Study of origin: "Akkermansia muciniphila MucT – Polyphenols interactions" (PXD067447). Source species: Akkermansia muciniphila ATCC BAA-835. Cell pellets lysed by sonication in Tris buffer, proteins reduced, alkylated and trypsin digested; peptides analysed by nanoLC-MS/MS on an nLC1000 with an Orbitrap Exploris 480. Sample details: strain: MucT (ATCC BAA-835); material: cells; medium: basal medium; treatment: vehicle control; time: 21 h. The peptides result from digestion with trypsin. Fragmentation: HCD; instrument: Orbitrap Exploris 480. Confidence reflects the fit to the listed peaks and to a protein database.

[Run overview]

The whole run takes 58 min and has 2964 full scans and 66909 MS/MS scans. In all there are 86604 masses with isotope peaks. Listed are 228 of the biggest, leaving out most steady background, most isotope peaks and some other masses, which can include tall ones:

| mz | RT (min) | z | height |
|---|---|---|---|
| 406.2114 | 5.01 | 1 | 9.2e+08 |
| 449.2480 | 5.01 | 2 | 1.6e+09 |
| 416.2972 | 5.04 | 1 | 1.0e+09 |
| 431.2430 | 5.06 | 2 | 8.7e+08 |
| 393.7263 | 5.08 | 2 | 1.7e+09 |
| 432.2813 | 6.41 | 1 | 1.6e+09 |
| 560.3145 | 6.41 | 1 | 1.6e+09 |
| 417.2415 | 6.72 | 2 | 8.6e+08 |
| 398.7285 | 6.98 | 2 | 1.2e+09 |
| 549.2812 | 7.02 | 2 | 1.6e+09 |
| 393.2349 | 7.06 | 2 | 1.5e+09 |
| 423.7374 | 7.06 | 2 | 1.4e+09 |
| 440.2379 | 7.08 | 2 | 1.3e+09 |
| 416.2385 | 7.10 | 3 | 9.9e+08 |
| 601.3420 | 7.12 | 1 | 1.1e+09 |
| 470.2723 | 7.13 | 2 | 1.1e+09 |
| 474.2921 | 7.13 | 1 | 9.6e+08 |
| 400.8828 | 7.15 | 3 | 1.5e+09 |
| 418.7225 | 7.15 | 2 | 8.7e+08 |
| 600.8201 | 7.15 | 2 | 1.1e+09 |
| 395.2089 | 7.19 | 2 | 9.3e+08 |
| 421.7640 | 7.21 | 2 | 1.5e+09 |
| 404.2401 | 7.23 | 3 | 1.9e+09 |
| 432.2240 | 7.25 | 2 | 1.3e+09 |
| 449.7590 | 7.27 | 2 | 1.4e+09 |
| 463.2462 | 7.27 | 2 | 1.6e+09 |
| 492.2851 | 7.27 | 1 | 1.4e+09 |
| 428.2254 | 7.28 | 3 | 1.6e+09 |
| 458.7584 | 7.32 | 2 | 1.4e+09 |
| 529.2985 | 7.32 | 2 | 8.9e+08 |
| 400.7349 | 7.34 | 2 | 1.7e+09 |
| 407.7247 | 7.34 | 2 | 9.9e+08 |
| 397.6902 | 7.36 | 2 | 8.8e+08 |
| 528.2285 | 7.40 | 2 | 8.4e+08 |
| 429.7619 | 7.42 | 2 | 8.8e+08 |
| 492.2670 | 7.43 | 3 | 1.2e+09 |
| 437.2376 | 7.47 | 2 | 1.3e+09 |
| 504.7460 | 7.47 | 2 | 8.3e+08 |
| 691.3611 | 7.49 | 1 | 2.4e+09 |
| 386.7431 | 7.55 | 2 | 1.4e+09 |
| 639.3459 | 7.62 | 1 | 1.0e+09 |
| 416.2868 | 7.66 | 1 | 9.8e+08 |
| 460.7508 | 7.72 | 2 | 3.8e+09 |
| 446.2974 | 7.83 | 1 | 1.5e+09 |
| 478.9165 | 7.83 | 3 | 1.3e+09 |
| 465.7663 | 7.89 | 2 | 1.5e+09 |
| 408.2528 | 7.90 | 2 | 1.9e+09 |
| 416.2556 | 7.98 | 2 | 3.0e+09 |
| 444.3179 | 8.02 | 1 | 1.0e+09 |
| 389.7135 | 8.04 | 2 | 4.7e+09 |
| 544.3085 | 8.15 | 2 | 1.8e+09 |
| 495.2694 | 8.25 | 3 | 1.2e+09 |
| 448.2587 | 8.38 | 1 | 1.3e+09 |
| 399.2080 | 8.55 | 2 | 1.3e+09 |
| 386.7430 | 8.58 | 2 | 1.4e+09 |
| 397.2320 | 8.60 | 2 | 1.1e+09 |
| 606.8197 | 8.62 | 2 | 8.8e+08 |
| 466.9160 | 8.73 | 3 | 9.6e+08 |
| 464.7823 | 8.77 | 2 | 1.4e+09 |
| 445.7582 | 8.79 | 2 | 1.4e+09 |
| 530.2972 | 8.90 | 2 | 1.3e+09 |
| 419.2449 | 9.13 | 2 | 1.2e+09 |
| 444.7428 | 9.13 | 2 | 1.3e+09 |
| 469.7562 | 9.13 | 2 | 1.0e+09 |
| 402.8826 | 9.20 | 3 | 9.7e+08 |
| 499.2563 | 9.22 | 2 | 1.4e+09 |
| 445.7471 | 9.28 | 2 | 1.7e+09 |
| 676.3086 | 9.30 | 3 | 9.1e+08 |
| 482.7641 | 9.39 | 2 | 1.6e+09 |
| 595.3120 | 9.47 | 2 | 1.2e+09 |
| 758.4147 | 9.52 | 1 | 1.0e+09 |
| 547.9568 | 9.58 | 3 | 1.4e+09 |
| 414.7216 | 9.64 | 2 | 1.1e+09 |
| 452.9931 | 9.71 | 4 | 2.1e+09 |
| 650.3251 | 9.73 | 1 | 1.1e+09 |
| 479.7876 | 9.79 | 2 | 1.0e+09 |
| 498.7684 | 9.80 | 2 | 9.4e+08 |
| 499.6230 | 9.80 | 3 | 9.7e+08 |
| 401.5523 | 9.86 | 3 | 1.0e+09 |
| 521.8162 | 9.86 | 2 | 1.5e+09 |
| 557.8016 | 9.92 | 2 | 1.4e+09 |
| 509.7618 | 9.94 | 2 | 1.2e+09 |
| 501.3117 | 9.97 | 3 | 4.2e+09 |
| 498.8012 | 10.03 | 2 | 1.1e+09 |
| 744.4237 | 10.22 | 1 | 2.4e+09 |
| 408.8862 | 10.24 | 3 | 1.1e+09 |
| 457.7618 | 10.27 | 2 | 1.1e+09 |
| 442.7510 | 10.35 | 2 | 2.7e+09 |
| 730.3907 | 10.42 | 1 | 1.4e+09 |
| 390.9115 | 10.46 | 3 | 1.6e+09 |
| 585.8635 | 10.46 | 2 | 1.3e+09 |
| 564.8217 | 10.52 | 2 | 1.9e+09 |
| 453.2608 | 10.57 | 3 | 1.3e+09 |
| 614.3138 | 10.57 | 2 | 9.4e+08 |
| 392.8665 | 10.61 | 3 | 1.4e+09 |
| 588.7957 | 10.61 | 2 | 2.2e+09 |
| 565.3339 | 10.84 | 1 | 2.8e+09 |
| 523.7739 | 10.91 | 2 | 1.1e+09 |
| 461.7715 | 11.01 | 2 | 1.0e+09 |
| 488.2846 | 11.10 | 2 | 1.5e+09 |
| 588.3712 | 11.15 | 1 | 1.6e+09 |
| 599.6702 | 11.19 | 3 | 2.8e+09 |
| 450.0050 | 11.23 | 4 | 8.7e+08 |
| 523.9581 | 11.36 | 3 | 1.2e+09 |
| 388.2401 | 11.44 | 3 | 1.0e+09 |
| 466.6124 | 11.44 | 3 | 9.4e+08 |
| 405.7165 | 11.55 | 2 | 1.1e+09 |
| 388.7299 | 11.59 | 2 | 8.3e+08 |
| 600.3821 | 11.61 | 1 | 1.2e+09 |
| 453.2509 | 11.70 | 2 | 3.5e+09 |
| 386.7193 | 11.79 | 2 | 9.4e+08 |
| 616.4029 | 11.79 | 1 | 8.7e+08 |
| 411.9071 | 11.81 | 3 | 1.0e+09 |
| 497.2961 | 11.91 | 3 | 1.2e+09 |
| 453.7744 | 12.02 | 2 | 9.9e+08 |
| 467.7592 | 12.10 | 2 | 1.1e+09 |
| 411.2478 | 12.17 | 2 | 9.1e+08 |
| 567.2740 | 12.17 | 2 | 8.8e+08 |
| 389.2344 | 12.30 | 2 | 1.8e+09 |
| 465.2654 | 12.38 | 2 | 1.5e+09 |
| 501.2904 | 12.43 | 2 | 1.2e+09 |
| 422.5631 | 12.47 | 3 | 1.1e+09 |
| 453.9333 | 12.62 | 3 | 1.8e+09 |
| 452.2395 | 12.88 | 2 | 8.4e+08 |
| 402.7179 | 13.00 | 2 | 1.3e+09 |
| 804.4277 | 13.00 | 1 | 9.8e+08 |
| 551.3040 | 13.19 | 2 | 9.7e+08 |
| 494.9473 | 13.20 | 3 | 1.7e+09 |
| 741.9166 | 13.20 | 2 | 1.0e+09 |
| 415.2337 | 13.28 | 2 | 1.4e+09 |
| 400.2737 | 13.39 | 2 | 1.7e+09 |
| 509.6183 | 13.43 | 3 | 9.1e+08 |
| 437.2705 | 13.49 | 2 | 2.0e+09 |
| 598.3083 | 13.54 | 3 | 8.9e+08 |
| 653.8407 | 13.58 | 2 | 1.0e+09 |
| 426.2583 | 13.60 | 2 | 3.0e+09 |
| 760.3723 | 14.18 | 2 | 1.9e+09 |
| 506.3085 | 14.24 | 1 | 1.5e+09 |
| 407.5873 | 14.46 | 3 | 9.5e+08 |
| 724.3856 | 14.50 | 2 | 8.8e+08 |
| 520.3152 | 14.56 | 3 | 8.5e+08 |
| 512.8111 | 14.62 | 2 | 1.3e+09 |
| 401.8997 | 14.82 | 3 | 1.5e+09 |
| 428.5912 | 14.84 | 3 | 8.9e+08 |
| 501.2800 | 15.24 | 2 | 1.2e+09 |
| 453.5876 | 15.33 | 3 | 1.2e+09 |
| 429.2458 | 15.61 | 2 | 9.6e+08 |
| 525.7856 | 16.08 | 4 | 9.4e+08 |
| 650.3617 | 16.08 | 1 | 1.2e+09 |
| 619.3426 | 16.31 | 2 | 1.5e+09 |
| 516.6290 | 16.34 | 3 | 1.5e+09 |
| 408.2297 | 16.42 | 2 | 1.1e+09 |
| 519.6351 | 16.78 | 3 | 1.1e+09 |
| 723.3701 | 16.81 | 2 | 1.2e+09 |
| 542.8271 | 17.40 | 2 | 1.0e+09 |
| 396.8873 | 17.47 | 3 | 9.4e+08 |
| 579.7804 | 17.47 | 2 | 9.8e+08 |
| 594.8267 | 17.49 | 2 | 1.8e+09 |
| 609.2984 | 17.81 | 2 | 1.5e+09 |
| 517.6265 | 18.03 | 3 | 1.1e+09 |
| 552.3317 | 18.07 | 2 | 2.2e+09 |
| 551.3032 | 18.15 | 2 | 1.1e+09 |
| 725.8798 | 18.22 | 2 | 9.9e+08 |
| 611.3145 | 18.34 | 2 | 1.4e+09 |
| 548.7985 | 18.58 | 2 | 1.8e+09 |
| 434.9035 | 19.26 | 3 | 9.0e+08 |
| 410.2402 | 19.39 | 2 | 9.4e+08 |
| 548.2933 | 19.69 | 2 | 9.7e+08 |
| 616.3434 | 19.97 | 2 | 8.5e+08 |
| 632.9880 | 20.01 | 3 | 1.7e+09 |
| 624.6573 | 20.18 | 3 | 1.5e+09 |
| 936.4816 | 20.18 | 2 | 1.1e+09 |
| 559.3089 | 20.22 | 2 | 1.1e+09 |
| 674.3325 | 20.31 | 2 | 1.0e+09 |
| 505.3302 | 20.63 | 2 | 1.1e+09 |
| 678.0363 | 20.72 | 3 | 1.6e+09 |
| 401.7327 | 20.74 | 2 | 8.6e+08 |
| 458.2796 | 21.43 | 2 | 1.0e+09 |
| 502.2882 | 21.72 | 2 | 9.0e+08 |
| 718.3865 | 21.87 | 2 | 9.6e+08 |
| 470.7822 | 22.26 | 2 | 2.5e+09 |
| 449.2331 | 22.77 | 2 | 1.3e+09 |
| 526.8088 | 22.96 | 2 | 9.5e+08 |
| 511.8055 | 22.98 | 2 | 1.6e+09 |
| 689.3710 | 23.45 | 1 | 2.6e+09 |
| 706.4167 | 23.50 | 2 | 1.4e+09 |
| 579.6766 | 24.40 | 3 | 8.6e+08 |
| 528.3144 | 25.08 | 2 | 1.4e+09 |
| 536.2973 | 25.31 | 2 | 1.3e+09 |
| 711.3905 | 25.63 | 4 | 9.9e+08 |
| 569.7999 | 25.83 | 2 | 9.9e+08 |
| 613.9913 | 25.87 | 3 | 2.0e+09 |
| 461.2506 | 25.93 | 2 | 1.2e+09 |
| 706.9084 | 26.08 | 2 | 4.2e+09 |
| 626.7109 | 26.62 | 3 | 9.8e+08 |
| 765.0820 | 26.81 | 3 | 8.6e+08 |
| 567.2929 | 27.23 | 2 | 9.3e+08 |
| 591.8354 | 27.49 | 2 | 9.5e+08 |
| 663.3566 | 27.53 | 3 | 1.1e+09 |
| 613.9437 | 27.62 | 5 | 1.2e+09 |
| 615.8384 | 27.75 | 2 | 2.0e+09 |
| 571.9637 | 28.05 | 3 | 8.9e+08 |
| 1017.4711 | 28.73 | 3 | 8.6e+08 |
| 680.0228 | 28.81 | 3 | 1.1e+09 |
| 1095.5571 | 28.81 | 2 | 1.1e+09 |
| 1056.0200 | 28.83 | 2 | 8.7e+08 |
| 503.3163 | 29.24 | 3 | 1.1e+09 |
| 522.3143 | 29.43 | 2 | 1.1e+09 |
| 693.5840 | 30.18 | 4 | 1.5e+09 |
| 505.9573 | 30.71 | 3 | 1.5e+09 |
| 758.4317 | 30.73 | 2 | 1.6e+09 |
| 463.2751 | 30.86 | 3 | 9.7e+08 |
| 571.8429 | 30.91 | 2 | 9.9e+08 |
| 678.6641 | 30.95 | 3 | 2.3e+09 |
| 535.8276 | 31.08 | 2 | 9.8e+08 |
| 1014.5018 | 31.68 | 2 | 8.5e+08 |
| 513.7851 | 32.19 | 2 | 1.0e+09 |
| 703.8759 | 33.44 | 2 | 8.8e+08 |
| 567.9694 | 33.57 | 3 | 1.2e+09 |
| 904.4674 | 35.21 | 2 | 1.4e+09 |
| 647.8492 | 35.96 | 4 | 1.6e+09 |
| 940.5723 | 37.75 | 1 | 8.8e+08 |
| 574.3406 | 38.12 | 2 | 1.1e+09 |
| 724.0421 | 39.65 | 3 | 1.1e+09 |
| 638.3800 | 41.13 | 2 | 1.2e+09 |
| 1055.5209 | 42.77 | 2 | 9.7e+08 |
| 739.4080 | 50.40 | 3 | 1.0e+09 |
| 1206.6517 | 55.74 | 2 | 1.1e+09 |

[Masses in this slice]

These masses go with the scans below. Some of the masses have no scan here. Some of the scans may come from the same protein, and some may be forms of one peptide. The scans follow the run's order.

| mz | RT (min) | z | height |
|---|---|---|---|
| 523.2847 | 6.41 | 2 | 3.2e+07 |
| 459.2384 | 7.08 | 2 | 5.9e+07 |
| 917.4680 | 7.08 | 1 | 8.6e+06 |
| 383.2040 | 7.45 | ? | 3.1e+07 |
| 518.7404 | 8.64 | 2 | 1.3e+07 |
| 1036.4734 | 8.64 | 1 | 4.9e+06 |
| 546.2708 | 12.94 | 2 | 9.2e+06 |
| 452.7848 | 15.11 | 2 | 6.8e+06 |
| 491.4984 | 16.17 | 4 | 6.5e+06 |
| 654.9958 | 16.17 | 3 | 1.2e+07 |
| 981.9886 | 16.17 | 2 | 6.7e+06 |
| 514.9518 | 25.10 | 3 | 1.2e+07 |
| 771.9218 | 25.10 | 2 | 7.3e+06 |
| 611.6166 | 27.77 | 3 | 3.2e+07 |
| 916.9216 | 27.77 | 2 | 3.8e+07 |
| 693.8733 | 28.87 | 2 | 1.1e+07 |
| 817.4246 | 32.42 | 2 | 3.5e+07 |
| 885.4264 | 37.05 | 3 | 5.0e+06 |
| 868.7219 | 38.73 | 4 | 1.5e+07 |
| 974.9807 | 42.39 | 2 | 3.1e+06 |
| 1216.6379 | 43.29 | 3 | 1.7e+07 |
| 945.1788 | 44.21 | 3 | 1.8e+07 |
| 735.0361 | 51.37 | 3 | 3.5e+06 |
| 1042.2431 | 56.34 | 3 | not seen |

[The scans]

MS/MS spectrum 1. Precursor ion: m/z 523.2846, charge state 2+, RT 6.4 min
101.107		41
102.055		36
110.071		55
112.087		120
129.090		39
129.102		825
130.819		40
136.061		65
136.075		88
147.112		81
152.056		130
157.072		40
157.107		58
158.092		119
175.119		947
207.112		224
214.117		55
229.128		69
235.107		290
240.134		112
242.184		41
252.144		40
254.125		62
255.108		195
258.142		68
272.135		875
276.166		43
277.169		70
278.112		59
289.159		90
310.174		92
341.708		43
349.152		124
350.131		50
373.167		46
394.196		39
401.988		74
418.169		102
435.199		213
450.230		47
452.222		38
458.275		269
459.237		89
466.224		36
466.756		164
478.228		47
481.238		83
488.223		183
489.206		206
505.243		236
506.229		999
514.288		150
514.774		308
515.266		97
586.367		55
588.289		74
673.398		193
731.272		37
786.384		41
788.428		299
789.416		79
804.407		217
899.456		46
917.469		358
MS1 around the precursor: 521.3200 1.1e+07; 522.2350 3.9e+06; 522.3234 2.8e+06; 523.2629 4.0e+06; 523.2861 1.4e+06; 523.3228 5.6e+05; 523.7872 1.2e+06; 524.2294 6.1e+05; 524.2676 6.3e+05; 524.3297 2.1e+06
Interpretation: KEDSKPSVR - 99%
Peak identities: 101.107 -> a1, 102.055 -> immonium E, 112.087 -> immonium R-NH3, 157.107 -> y1-H2O, 158.092 -> y1-NH3, 175.119 -> y1, 240.134 -> b2-H2O, 258.142 -> b2, 373.167 -> b3, 450.230 -> y8-H2O++, 458.275 -> y4, 459.237 -> y8++, 514.288 -> p-H2O++, 514.774 -> p-NH3++, 586.367 -> y5, 588.289 -> b5, 673.398 -> y6, 788.428 -> y7, 899.456 -> y8-H2O, 917.469 -> y8

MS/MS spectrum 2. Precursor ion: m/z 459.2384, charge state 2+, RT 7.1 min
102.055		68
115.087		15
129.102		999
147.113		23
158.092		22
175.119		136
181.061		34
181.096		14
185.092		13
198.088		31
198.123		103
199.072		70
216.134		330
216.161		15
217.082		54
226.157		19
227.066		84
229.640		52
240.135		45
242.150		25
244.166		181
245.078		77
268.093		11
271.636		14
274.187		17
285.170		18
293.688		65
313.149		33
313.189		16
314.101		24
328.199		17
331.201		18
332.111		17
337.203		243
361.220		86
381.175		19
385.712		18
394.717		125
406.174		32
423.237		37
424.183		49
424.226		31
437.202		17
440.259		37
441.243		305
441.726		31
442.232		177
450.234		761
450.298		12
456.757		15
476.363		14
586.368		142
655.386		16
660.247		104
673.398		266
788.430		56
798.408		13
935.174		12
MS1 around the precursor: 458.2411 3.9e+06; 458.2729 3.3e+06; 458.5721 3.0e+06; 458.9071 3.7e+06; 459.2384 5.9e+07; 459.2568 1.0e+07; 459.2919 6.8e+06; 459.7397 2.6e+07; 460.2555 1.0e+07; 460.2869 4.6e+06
Compared with scan 1, this peptide measures about 128.09 Da lighter. Recurring here: scan 1's y1, y5, y6 and y7. Moved by the same mass: that scan's b3 to 245.078 (b2 here).
Interpretation: EDSKPSVR - 99%
Peak identities: 102.055 -> a1, 158.092 -> y1-NH3, 175.119 -> y1, 185.092 -> int(PS), 198.123 -> int(SK-H2O), 216.134 -> int(SK), 217.082 -> a2, 226.157 -> int(KP), 227.066 -> b2-H2O, 229.640 -> y4++, 245.078 -> b2, 274.187 -> y2, 285.170 -> y5-NH3++, 293.688 -> y5++, 313.189 -> int(SKP), 314.101 -> b3-H2O, 328.199 -> y6-H2O++, 332.111 -> b3, 337.203 -> y6++, 361.220 -> y3, 385.712 -> y7-H2O++, 394.717 -> y7++, 440.259 -> y4-H2O, 441.243 -> y4-NH3, 450.234 -> p-H2O++, 586.368 -> y5, 655.386 -> y6-H2O, 673.398 -> y6, 788.430 -> y7

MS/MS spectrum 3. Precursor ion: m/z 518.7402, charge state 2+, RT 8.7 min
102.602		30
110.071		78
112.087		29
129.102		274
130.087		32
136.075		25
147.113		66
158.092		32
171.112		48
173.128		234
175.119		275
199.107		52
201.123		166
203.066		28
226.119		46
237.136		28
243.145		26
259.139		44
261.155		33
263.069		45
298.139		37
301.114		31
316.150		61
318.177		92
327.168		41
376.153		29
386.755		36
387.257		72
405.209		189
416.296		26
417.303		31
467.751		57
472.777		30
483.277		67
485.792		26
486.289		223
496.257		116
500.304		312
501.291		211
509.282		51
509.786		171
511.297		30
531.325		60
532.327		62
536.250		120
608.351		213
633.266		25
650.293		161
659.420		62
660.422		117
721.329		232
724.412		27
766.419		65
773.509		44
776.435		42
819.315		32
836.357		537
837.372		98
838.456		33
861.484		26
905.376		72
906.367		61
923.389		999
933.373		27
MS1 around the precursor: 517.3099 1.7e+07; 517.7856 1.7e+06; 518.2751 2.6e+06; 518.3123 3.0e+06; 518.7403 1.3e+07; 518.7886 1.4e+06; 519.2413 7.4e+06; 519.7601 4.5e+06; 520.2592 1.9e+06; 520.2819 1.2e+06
Interpretation: ISDANMSGNK - 99%
Peak identities: 129.102 -> y1-H2O, 130.087 -> y1-NH3, 147.113 -> y1, 173.128 -> a2, 201.123 -> b2, 203.066 -> int(SD), 243.145 -> y2-H2O, 261.155 -> y2, 298.139 -> b3-H2O, 301.114 -> int(DAN), 316.150 -> b3, 318.177 -> y3, 405.209 -> y4, 536.250 -> y5, 633.266 -> y6-NH3, 650.293 -> y6, 721.329 -> y7, 836.357 -> y8, 905.376 -> y9-H2O, 906.367 -> y9-NH3, 923.389 -> y9

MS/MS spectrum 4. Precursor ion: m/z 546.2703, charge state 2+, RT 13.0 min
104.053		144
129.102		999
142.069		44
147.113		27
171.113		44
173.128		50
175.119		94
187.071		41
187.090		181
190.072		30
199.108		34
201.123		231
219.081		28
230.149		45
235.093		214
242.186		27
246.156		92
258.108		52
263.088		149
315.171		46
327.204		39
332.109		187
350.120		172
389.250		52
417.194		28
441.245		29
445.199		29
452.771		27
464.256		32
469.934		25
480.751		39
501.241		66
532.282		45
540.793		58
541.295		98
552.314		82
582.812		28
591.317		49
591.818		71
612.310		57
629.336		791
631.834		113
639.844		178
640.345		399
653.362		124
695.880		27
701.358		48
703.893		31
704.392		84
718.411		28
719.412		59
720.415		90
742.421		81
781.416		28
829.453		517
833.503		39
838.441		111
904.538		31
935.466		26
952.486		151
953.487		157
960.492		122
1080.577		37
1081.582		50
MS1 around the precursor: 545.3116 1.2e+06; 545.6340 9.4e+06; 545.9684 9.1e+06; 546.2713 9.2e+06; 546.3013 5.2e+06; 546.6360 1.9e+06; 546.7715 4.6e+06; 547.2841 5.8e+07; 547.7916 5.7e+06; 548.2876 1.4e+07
Interpretation: MMSIPNRDK - 99%
Peak identities: 104.053 -> immonium M, 129.102 -> y1-H2O, 147.113 -> y1, 235.093 -> a2, 263.088 -> b2, 315.171 -> y5++, 332.109 -> b3-H2O, 350.120 -> b3, 480.751 -> y8++, 532.282 -> y4, 612.310 -> y5-NH3, 629.336 -> y5, 742.421 -> y6, 829.453 -> y7, 960.492 -> y8
Further peaks fit a co-eluting peptide: DLKPTKNGQTYTIR (3+, m/z 545.63): 175.119 -> y1, 389.250 -> y3, 552.314 -> y4, 653.362 -> y5, 781.416 -> y6, 838.441 -> y7, 952.486 -> y8, 1080.577 -> y9

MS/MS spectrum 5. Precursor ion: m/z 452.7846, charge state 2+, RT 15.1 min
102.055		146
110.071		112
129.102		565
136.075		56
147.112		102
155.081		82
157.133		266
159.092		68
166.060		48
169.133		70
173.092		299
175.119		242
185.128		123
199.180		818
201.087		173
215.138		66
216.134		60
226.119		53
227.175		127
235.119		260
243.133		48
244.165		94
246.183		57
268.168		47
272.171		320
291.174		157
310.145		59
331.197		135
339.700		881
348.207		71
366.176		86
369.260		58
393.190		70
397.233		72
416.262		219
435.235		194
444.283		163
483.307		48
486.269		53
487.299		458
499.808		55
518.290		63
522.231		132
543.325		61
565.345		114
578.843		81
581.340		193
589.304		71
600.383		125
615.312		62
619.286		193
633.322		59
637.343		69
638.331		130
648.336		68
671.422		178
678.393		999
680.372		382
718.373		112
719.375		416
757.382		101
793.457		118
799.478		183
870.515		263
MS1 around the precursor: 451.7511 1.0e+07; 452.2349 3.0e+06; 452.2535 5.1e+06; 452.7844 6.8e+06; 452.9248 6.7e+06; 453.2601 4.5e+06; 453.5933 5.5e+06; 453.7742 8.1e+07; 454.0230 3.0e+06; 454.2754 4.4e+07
Interpretation: LIPHISPK - 99%
Peak identities: 110.071 -> immonium H, 129.102 -> y1-H2O, 147.112 -> y1, 199.180 -> a2, 227.175 -> b2, 244.165 -> y2, 291.174 -> y5++, 331.197 -> y3, 339.700 -> y6++, 435.235 -> int(PHIS), 444.283 -> y4, 581.340 -> y5, 678.393 -> y6
Further peaks fit a co-eluting peptide: AEASKAQAIAGIAR (3+, m/z 452.92): 175.119 -> y1, 201.087 -> b2, 416.262 -> y4, 487.299 -> y5, 600.383 -> y6, 671.422 -> y7, 757.382 -> b8, 799.478 -> y8, 870.515 -> y9

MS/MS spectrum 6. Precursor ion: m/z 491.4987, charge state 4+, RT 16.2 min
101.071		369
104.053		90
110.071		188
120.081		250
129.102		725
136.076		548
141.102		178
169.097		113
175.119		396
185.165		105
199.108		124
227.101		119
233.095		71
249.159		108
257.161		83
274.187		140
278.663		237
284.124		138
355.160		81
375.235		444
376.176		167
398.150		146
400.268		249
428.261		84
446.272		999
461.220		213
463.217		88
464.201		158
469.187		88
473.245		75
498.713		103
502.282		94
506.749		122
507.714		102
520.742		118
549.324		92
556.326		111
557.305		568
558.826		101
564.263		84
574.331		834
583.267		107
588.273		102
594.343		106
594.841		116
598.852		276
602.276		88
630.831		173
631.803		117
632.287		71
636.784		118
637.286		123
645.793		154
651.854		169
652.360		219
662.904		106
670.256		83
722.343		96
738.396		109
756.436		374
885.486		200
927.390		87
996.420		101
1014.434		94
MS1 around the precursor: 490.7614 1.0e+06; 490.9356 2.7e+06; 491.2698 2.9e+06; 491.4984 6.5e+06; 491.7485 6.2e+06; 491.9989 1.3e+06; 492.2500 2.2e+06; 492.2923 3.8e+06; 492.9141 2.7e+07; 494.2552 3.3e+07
Interpretation: MEHASNKEIYSVQATVR - 99%
Peak identities: 101.071 -> immonium Q, 104.053 -> immonium M, 110.071 -> immonium H, 136.076 -> immonium Y, 175.119 -> y1, 233.095 -> a2, 257.161 -> y2-NH3, 274.187 -> y2, 278.663 -> y5-H2O++, 375.235 -> y3, 398.150 -> b3, 428.261 -> y4-H2O, 446.272 -> y4, 464.201 -> b8++, 469.187 -> b4, 520.742 -> b9++, 557.305 -> y5-NH3, 574.331 -> y5, 602.276 -> b10++, 636.784 -> b11-H2O++, 637.286 -> b11-H2O++ isotope, 645.793 -> b11++, 670.256 -> b6, 927.390 -> b8

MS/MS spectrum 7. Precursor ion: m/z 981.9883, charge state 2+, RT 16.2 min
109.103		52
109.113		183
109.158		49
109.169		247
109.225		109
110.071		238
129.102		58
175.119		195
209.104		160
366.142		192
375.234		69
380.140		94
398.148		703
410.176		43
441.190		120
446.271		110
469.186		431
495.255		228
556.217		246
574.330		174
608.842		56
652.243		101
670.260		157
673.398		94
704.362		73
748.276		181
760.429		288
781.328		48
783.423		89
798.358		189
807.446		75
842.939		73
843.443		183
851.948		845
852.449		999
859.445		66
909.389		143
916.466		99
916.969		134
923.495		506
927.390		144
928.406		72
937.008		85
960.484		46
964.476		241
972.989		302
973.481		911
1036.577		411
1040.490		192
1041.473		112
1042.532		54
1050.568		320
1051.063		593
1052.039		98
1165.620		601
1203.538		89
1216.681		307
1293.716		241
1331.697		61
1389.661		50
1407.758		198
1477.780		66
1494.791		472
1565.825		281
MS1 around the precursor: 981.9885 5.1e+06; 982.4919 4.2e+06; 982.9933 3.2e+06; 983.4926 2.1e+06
Same neutral mass as scan 6, at another charge and at about the same time. Shared peaks include that scan's b3, b4, b6, b8, y1, y3, y4 and y5.
Interpretation: MEHASNKEIYSVQATVR - 99%
Peak identities: 110.071 -> immonium H, 175.119 -> y1, 209.104 -> int(HA), 375.234 -> y3, 380.140 -> b3-H2O, 398.148 -> b3, 410.176 -> int(HASN), 441.190 -> a4, 446.271 -> y4, 469.186 -> b4, 556.217 -> b5, 574.330 -> y5, 670.260 -> b6, 673.398 -> y6, 760.429 -> y7, 781.328 -> b7-NH3, 783.423 -> y14++, 798.358 -> b7, 842.939 -> y15-H2O++, 851.948 -> y15++, 852.449 -> y15++ isotope, 909.389 -> b8-H2O, 916.466 -> y16++, 916.969 -> y16++ isotope, 923.495 -> y8, 927.390 -> b8, 972.989 -> p-H2O++, 973.481 -> p-NH3++, 1036.577 -> y9, 1040.490 -> b9, 1165.620 -> y10, 1203.538 -> b10, 1293.716 -> y11, 1407.758 -> y12, 1494.791 -> y13, 1565.825 -> y14

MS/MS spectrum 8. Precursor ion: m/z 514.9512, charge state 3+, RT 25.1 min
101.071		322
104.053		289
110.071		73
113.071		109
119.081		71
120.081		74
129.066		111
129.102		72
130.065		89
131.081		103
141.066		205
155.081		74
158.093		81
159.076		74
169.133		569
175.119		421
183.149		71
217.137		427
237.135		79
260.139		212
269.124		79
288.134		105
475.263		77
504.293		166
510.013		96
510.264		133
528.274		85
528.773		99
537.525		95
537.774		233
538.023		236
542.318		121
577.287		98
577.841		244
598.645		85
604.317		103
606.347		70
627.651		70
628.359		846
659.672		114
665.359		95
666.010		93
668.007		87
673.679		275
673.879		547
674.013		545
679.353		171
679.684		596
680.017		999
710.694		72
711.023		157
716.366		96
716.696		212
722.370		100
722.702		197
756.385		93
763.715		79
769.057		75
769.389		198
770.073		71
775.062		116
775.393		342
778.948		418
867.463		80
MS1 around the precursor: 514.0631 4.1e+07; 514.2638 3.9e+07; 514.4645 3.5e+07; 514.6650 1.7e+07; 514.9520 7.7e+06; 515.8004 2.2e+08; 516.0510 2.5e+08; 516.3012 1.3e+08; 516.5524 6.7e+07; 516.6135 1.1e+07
Interpretation: TWTAQETPLLARR - 90%
Peak identities: 101.071 -> immonium Q, 158.093 -> y1-NH3, 175.119 -> y1, 260.139 -> a2, 288.134 -> b2, 542.318 -> y9++, 577.841 -> y10++, 628.359 -> y11++

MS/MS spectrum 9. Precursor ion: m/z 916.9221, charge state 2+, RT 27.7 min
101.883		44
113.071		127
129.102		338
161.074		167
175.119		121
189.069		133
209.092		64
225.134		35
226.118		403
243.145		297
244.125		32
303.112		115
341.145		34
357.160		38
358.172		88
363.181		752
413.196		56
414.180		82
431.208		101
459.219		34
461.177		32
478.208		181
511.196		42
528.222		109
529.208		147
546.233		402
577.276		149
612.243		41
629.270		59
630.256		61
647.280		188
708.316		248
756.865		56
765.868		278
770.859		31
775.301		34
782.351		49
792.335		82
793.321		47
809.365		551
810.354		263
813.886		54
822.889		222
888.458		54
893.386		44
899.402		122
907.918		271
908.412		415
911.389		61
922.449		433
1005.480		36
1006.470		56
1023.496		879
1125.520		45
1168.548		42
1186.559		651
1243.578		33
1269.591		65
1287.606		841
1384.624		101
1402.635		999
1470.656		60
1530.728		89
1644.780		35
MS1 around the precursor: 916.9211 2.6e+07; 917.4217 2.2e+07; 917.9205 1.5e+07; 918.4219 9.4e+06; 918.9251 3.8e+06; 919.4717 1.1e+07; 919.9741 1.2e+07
Interpretation: GMNKDTYTLTMVDGMR - 99%
Peak identities: 161.074 -> a2, 175.119 -> y1, 189.069 -> b2, 243.145 -> int(NK), 303.112 -> b3, 358.172 -> int(NKD), 363.181 -> y3, 413.196 -> b4-H2O, 414.180 -> b4-NH3, 431.208 -> b4, 459.219 -> int(NKDT), 461.177 -> y4-NH3, 478.208 -> y4, 528.222 -> b5-H2O, 529.208 -> b5-NH3, 546.233 -> b5, 577.276 -> y5, 629.270 -> b6-H2O, 630.256 -> b6-NH3, 647.280 -> b6, 708.316 -> y6, 756.865 -> y13-H2O++, 765.868 -> y13++, 792.335 -> b7-H2O, 793.321 -> b7-NH3, 809.365 -> y7, 813.886 -> y14-H2O++, 822.889 -> y14++, 893.386 -> b8-H2O, 907.918 -> p-H2O++, 908.412 -> p-NH3++, 911.389 -> b8, 922.449 -> y8, 1005.480 -> y9-H2O, 1006.470 -> b9-H2O, 1023.496 -> y9, 1125.520 -> b10, 1168.548 -> y10-H2O, 1186.559 -> y10, 1269.591 -> y11-H2O, 1287.606 -> y11, 1384.624 -> y12-H2O, 1402.635 -> y12, 1470.656 -> b13, 1530.728 -> y13, 1644.780 -> y14

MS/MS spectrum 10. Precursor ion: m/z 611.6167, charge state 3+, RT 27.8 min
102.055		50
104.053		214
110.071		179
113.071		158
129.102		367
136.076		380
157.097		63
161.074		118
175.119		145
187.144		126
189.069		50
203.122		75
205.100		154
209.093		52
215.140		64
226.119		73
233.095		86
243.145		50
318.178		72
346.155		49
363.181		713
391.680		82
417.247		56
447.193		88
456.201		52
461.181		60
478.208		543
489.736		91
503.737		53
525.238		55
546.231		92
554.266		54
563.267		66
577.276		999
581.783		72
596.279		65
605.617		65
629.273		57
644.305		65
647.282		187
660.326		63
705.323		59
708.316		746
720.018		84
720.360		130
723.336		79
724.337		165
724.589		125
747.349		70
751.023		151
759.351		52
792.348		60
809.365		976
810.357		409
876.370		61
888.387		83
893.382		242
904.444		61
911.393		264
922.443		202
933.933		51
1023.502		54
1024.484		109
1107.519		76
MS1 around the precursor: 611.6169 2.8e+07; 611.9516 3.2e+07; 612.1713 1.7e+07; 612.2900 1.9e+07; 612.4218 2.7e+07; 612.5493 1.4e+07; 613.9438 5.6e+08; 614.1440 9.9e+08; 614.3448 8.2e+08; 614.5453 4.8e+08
The same neutral mass as scan 9, at another charge and at about the same time. The peaks in common include scan 9's y1, y3, y4, y5, y6, y7, y8 and y9.
Interpretation: GMNKDTYTLTMVDGMR - 99%
Peak identities: 104.053 -> immonium M, 136.076 -> immonium Y, 161.074 -> a2, 175.119 -> y1, 187.144 -> int(TL-CO), 189.069 -> b2, 205.100 -> int(TM-CO), 215.140 -> int(TL), 233.095 -> int(TM), 243.145 -> int(NK), 346.155 -> y3-NH3, 363.181 -> y3, 447.193 -> b8-H2O++, 456.201 -> b8++, 461.181 -> y4-NH3, 478.208 -> y4, 503.737 -> b9-H2O++, 546.231 -> b5, 554.266 -> b10-H2O++, 563.267 -> b10++, 577.276 -> y5, 605.617 -> p-H2O+++, 629.273 -> b6-H2O, 644.305 -> y11++, 647.282 -> b6, 708.316 -> y6, 809.365 -> y7, 893.382 -> b8-H2O, 904.444 -> y8-H2O, 911.393 -> b8, 922.443 -> y8, 1023.502 -> y9, 1024.484 -> b9, 1107.519 -> b10-H2O

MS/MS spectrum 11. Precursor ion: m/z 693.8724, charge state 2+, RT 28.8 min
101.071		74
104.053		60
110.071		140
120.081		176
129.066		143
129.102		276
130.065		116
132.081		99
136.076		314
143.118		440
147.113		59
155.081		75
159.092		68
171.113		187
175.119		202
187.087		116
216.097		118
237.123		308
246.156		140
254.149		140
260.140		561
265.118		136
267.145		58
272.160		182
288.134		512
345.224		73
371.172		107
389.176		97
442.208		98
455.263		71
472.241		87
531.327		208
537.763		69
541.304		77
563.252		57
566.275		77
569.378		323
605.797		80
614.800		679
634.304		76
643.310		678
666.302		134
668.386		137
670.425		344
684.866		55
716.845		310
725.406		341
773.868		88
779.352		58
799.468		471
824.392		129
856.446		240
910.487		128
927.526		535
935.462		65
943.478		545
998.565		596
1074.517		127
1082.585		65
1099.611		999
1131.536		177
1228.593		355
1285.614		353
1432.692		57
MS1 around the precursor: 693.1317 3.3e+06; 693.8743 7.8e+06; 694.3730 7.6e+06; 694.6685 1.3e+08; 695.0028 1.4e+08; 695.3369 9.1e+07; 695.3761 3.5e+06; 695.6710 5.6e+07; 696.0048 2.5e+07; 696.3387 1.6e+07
Interpretation: TWTAQETPLLAR - 99%
Peak identities: 101.071 -> immonium Q, 159.092 -> immonium W, 175.119 -> y1, 246.156 -> y2, 260.140 -> a2, 288.134 -> b2, 371.172 -> b3-H2O, 442.208 -> b4-H2O, 455.263 -> y8-H2O++, 541.304 -> y10-H2O++, 569.378 -> y5, 670.425 -> y6, 684.866 -> p-H2O++, 799.468 -> y7, 927.526 -> y8, 998.565 -> y9, 1082.585 -> y10-NH3, 1099.611 -> y10
Further peaks fit a co-eluting peptide: GITYTNFGPGMSMGHSVVAR (3+, m/z 694.67): 171.113 -> b2, 272.160 -> b3, 345.224 -> y3, 531.327 -> y5, 668.386 -> y6, 725.406 -> y7, 856.446 -> y8, 943.478 -> y9, 1074.517 -> y10, 1131.536 -> y11, 1228.593 -> y12, 1285.614 -> y13, 1432.692 -> y14

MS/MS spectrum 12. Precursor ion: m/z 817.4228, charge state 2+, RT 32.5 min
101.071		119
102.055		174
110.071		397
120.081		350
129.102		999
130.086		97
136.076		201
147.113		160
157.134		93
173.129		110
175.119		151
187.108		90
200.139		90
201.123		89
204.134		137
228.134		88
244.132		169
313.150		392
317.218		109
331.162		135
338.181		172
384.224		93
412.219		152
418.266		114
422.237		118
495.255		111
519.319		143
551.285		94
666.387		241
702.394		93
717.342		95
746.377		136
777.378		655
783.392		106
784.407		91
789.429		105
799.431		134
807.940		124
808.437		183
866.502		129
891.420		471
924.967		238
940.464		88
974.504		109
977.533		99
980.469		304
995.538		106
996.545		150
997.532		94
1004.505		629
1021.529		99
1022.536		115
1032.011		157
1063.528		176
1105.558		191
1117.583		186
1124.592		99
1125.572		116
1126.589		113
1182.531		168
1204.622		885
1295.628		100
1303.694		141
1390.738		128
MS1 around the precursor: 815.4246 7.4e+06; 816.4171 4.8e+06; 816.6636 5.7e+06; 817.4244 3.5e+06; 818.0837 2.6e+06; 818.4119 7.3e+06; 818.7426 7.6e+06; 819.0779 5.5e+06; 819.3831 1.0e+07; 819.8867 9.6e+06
Interpretation: SGVSVSIINPEEFQK - 99%
Peak identities: 101.071 -> immonium Q, 102.055 -> immonium E, 120.081 -> immonium F, 129.102 -> y1-H2O, 130.086 -> y1-NH3, 147.113 -> y1, 244.132 -> b3, 313.150 -> b4-H2O, 331.162 -> b4, 412.219 -> b5-H2O, 422.237 -> y3, 551.285 -> y4, 777.378 -> y6, 891.420 -> y7, 1004.505 -> y8, 1117.583 -> y9, 1204.622 -> y10, 1303.694 -> y11, 1390.738 -> y12
Further peaks fit a co-eluting peptide: KIYIAADKSNFNESLSNNQEESIFTTLGK (4+, m/z 816.16): 204.134 -> y2, 317.218 -> y3, 418.266 -> y4, 666.387 -> y6, 866.502 -> y8, 995.538 -> y9, 1124.592 -> y10

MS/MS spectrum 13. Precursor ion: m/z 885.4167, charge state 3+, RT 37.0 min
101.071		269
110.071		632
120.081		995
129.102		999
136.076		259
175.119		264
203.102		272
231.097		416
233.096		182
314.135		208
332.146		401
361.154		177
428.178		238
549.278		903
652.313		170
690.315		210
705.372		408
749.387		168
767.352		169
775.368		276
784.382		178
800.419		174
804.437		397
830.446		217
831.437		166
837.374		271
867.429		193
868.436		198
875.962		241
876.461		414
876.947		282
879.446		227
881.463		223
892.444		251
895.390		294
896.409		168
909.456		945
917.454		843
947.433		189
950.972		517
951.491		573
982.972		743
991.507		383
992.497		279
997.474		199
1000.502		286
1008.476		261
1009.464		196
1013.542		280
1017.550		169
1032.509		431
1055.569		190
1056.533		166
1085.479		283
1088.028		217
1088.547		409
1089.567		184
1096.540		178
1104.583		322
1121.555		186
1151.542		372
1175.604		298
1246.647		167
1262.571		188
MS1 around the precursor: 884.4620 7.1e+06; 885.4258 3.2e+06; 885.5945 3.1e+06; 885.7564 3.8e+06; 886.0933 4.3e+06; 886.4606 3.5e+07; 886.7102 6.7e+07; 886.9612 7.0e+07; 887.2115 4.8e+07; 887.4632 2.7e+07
Interpretation: TETMQVMPELTM[Oxidation]ASHFVGVPYNR - 75%; or TETMQVM[Oxidation]PELTMASHFVGVPYNR - 25%
Peak identities (best match): 101.071 -> immonium Q, 110.071 -> immonium H, 120.081 -> immonium F, 136.076 -> immonium Y, 175.119 -> y1, 203.102 -> a2, 231.097 -> b2, 233.096 -> int(TM), 314.135 -> b3-H2O, 332.146 -> b3, 361.154 -> int(TMQ), 549.278 -> y4, 690.315 -> b6, 705.372 -> y6, 804.437 -> y7, 917.454 -> y16++, 950.972 -> y17-CH4SO++, 982.972 -> y17++, 1000.502 -> y18-CH4SO++, 1032.509 -> y18++, 1088.028 -> y19-NH3++, 1096.540 -> y19++, 1175.604 -> y10, 1246.647 -> y11

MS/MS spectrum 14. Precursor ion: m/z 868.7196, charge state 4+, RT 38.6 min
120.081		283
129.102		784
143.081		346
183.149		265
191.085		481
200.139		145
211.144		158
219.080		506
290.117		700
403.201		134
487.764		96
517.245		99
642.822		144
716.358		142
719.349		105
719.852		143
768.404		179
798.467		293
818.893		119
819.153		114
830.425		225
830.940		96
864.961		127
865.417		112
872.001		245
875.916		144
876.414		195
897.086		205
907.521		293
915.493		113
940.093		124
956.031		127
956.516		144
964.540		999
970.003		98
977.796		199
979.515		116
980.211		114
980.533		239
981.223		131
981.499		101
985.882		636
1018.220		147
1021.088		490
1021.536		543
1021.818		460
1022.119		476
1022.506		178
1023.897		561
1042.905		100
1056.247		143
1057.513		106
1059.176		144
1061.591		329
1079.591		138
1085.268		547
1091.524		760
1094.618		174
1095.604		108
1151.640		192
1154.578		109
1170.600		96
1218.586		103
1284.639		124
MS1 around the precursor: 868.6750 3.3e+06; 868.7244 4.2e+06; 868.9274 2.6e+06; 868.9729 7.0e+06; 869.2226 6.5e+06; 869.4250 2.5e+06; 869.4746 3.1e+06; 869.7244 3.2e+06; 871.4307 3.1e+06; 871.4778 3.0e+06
Interpretation: unassigned

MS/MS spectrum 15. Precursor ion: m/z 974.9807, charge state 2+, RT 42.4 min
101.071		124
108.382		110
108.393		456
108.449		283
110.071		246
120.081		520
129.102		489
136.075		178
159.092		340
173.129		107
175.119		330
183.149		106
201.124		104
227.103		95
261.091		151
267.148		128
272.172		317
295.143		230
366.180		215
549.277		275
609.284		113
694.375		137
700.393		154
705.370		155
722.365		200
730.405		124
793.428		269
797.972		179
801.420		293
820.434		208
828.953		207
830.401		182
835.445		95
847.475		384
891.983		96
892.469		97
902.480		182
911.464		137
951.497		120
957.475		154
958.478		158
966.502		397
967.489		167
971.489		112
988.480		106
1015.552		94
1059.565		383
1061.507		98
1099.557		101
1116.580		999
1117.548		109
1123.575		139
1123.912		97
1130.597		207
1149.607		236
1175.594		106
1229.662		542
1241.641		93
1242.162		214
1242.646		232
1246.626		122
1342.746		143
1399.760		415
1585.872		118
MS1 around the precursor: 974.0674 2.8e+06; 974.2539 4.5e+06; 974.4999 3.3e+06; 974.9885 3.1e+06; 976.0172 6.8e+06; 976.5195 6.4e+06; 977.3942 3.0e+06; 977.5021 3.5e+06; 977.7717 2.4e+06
Interpretation: MPELTMASHFVGVPYNR - 50%; or another sequence or form - 50%
Peak identities: 110.071 -> immonium H, 120.081 -> immonium F, 136.075 -> immonium Y, 175.119 -> y1, 549.277 -> y4, 705.370 -> y6, 951.497 -> y8, 1175.594 -> y10, 1246.626 -> y11

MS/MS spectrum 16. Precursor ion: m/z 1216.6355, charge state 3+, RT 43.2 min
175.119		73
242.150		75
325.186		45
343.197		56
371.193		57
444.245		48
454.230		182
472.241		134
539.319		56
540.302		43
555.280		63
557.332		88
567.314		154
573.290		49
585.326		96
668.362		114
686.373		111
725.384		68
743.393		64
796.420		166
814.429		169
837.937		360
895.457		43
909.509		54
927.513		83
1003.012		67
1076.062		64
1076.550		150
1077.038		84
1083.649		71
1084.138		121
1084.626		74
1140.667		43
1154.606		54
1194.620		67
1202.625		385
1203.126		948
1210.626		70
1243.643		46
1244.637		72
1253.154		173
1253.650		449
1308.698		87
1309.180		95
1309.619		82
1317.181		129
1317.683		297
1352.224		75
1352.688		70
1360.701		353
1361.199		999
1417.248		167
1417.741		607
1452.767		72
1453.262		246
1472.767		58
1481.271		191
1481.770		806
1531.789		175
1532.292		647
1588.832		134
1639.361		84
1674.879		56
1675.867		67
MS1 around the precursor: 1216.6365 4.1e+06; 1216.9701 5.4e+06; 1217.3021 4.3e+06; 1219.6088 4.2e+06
Interpretation: AGIETLTGALSQTPGVFTLDGGGTWQRGSVSNTVIR at M+1 - 80%; or AGIETLTGALSQ[Deamidated]TPGVFTLDGGGTWQRGSVSNTVIR - 10%
Peak identities (best match): 175.119 -> y1, 242.150 -> b3, 343.197 -> a4, 371.193 -> b4, 444.245 -> a5, 454.230 -> b5-H2O, 472.241 -> b5, 557.332 -> a6, 567.314 -> b6-H2O, 585.326 -> b6, 668.362 -> b7-H2O, 686.373 -> b7, 725.384 -> b8-H2O, 743.393 -> b8, 796.420 -> b9-H2O, 814.429 -> b9, 837.937 -> y16++, 895.457 -> y17++, 909.509 -> b10-H2O, 927.513 -> b10, 1076.062 -> y20++, 1202.625 -> y23++, 1203.126 -> y23++ isotope, 1210.626 -> p-NH3+++, 1243.643 -> b13, 1244.637 -> y24-NH3++, 1253.154 -> y24++, 1253.650 -> y24++ isotope, 1317.181 -> y25++, 1317.683 -> y25++ isotope, 1360.701 -> y26++, 1361.199 -> y26++ isotope, 1417.248 -> y27++, 1417.741 -> y27++ isotope, 1452.767 -> y28++, 1453.262 -> y28++ isotope, 1472.767 -> y29-NH3++, 1481.271 -> y29++, 1481.770 -> y29++ isotope, 1531.789 -> y30++, 1532.292 -> y30++ isotope, 1674.879 -> y16

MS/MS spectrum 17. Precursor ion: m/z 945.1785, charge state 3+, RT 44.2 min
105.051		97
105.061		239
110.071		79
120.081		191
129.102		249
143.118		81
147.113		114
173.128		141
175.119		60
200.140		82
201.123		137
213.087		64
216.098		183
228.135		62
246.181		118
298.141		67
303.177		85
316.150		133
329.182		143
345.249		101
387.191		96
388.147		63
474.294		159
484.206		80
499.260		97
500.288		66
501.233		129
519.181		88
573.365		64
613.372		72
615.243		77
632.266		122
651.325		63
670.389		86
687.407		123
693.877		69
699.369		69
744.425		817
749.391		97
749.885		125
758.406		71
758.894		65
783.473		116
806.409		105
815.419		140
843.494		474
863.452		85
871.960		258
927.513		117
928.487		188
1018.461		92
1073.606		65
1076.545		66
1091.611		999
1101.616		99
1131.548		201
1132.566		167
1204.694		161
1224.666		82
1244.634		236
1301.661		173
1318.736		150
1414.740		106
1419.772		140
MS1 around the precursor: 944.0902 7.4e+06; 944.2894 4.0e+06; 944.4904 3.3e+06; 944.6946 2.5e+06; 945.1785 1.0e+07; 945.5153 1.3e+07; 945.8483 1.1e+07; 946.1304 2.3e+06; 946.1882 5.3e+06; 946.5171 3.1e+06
Against scan 3, this peptide measures about 1797.05 Da heavier. The peaks in common include that scan's b2, b3 and y1.
Interpretation: ISDANMSGNKLLGITNLFTVGNVEVVK - 99%
Peak identities: 120.081 -> immonium F, 129.102 -> y1-H2O, 147.113 -> y1, 173.128 -> y3++, 200.140 -> int(NL-CO), 201.123 -> b2, 216.098 -> int(TN), 228.135 -> int(NL), 246.181 -> y2, 298.141 -> b3-H2O, 316.150 -> b3, 329.182 -> int(ITN), 345.249 -> y3, 387.191 -> b4, 388.147 -> int(SDAN), 474.294 -> y4, 484.206 -> b5-NH3, 501.233 -> b5, 573.365 -> y5, 615.243 -> b6-NH3, 632.266 -> b6, 651.325 -> b13++, 687.407 -> y6, 744.425 -> y7, 749.391 -> b15-H2O++, 749.885 -> b15-NH3++, 758.406 -> b15++, 806.409 -> b16-H2O++, 815.419 -> b16++, 843.494 -> y8, 863.452 -> b17-NH3++, 871.960 -> b17++, 927.513 -> y9-NH3, 1018.461 -> b10, 1073.606 -> y10-H2O, 1091.611 -> y10, 1101.616 -> y21++, 1131.548 -> b11, 1204.694 -> y11, 1244.634 -> b12, 1301.661 -> b13, 1318.736 -> y12, 1414.740 -> b14, 1419.772 -> y13

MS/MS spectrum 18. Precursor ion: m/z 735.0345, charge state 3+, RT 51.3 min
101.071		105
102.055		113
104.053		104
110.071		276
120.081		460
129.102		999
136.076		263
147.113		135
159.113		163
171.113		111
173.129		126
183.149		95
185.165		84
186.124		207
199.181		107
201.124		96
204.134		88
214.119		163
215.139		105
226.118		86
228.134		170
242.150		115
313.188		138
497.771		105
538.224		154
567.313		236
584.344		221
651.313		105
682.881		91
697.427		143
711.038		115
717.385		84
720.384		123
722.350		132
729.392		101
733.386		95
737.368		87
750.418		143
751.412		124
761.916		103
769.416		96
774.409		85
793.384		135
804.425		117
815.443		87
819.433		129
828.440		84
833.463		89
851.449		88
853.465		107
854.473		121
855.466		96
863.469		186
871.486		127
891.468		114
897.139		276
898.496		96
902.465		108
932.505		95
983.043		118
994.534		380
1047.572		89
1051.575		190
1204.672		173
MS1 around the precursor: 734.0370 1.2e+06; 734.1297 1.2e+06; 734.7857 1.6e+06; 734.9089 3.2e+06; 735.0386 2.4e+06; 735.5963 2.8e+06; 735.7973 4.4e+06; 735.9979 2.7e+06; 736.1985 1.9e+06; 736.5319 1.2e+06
Interpretation: unknown

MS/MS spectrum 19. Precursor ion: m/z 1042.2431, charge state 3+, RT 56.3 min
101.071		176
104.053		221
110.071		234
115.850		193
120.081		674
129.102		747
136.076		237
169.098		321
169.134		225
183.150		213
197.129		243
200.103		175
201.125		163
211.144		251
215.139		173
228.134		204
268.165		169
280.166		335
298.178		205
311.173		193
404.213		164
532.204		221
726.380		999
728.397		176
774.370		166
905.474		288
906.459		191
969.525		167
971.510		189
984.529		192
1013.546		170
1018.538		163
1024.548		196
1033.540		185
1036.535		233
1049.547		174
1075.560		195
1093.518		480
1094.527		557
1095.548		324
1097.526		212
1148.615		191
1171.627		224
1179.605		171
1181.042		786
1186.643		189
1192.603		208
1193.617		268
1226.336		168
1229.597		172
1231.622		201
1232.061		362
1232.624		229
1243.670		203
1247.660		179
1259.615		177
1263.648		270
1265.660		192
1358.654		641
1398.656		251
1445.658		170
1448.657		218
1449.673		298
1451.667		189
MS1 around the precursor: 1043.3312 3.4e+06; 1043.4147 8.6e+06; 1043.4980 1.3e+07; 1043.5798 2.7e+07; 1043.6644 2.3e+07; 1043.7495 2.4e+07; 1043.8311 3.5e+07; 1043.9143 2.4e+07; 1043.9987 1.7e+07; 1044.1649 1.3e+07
Interpretation: unknown

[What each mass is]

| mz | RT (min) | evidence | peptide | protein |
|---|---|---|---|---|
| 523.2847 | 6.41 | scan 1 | KEDSKPSVR | TonB-dependent receptor (B2UM58) |
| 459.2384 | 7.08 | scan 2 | EDSKPSVR | TonB-dependent receptor (B2UM58) |
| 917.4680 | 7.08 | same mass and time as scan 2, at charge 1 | EDSKPSVR | TonB-dependent receptor (B2UM58) |
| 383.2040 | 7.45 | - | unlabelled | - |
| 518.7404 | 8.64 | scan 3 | ISDANMSGNK | TonB-dependent receptor (B2UM58) |
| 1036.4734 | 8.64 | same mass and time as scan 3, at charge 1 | ISDANMSGNK | TonB-dependent receptor (B2UM58) |
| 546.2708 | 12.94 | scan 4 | MMSIPNRDK | Phosphatidate cytidylyltransferase (A0AAP8NN21) |
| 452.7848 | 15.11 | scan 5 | LIPHISPK | Phosphatidate cytidylyltransferase (A0AAP8NN21) |
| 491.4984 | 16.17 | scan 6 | MEHASNKEIYSVQATVR | Acyl-ACP thioesterase (B2UMI7) |
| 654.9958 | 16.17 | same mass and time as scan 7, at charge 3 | MEHASNKEIYSVQATVR | Acyl-ACP thioesterase (B2UMI7) |
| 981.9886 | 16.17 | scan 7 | MEHASNKEIYSVQATVR | Acyl-ACP thioesterase (B2UMI7) |
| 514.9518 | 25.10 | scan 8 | TWTAQETPLLARR | Acyl-ACP thioesterase (B2UMI7) |
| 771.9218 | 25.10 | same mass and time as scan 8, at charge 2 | TWTAQETPLLARR | Acyl-ACP thioesterase (B2UMI7) |
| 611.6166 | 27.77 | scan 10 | GMNKDTYTLTMVDGMR | TonB-dependent receptor (B2UM58) |
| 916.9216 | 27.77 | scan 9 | GMNKDTYTLTMVDGMR | TonB-dependent receptor (B2UM58) |
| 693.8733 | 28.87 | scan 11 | TWTAQETPLLAR | Acyl-ACP thioesterase (B2UMI7) |
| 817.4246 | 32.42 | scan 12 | SGVSVSIINPEEFQK | TonB-dependent receptor (B2UM58) |
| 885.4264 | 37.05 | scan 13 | TETMQVMPELTM[Oxidation]ASHFVGVPYNR (site uncertain) | TonB-dependent receptor (B2UM58) |
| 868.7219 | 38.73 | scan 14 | unlabelled | - |
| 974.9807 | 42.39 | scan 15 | MPELTMASHFVGVPYNR (uncertain) | TonB-dependent receptor (B2UM58), if the peptide is right |
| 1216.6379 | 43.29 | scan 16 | AGIETLTGALSQTPGVFTLDGGGTWQRGSVSNTVIR at M+1 (uncertain) | TonB-dependent receptor (B2UM58) |
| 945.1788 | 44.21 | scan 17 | ISDANMSGNKLLGITNLFTVGNVEVVK | TonB-dependent receptor (B2UM58) |
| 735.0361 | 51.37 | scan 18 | unlabelled | - |
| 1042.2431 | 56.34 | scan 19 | unlabelled | - |

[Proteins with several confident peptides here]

- Scans 1, 2, 3, 9, 10, 12, 13, 16 and 17: 8 peptides of TonB-dependent receptor (Amuc_1684, B2UM58). These scans cover residues 32-157 of its 668 residues. Scan 15 may belong here too.
- Scans 4 and 5: 2 peptides of Phosphatidate cytidylyltransferase (CXU09_01405, A0AAP8NN21). These scans cover residues 1-9 and 214-221 of its 321 residues.
- Scans 6, 7, 8 and 11: 3 peptides of Acyl-ACP thioesterase (Amuc_1725, B2UMI7). These scans cover residues 1-17 and 84-96 of its 249 residues.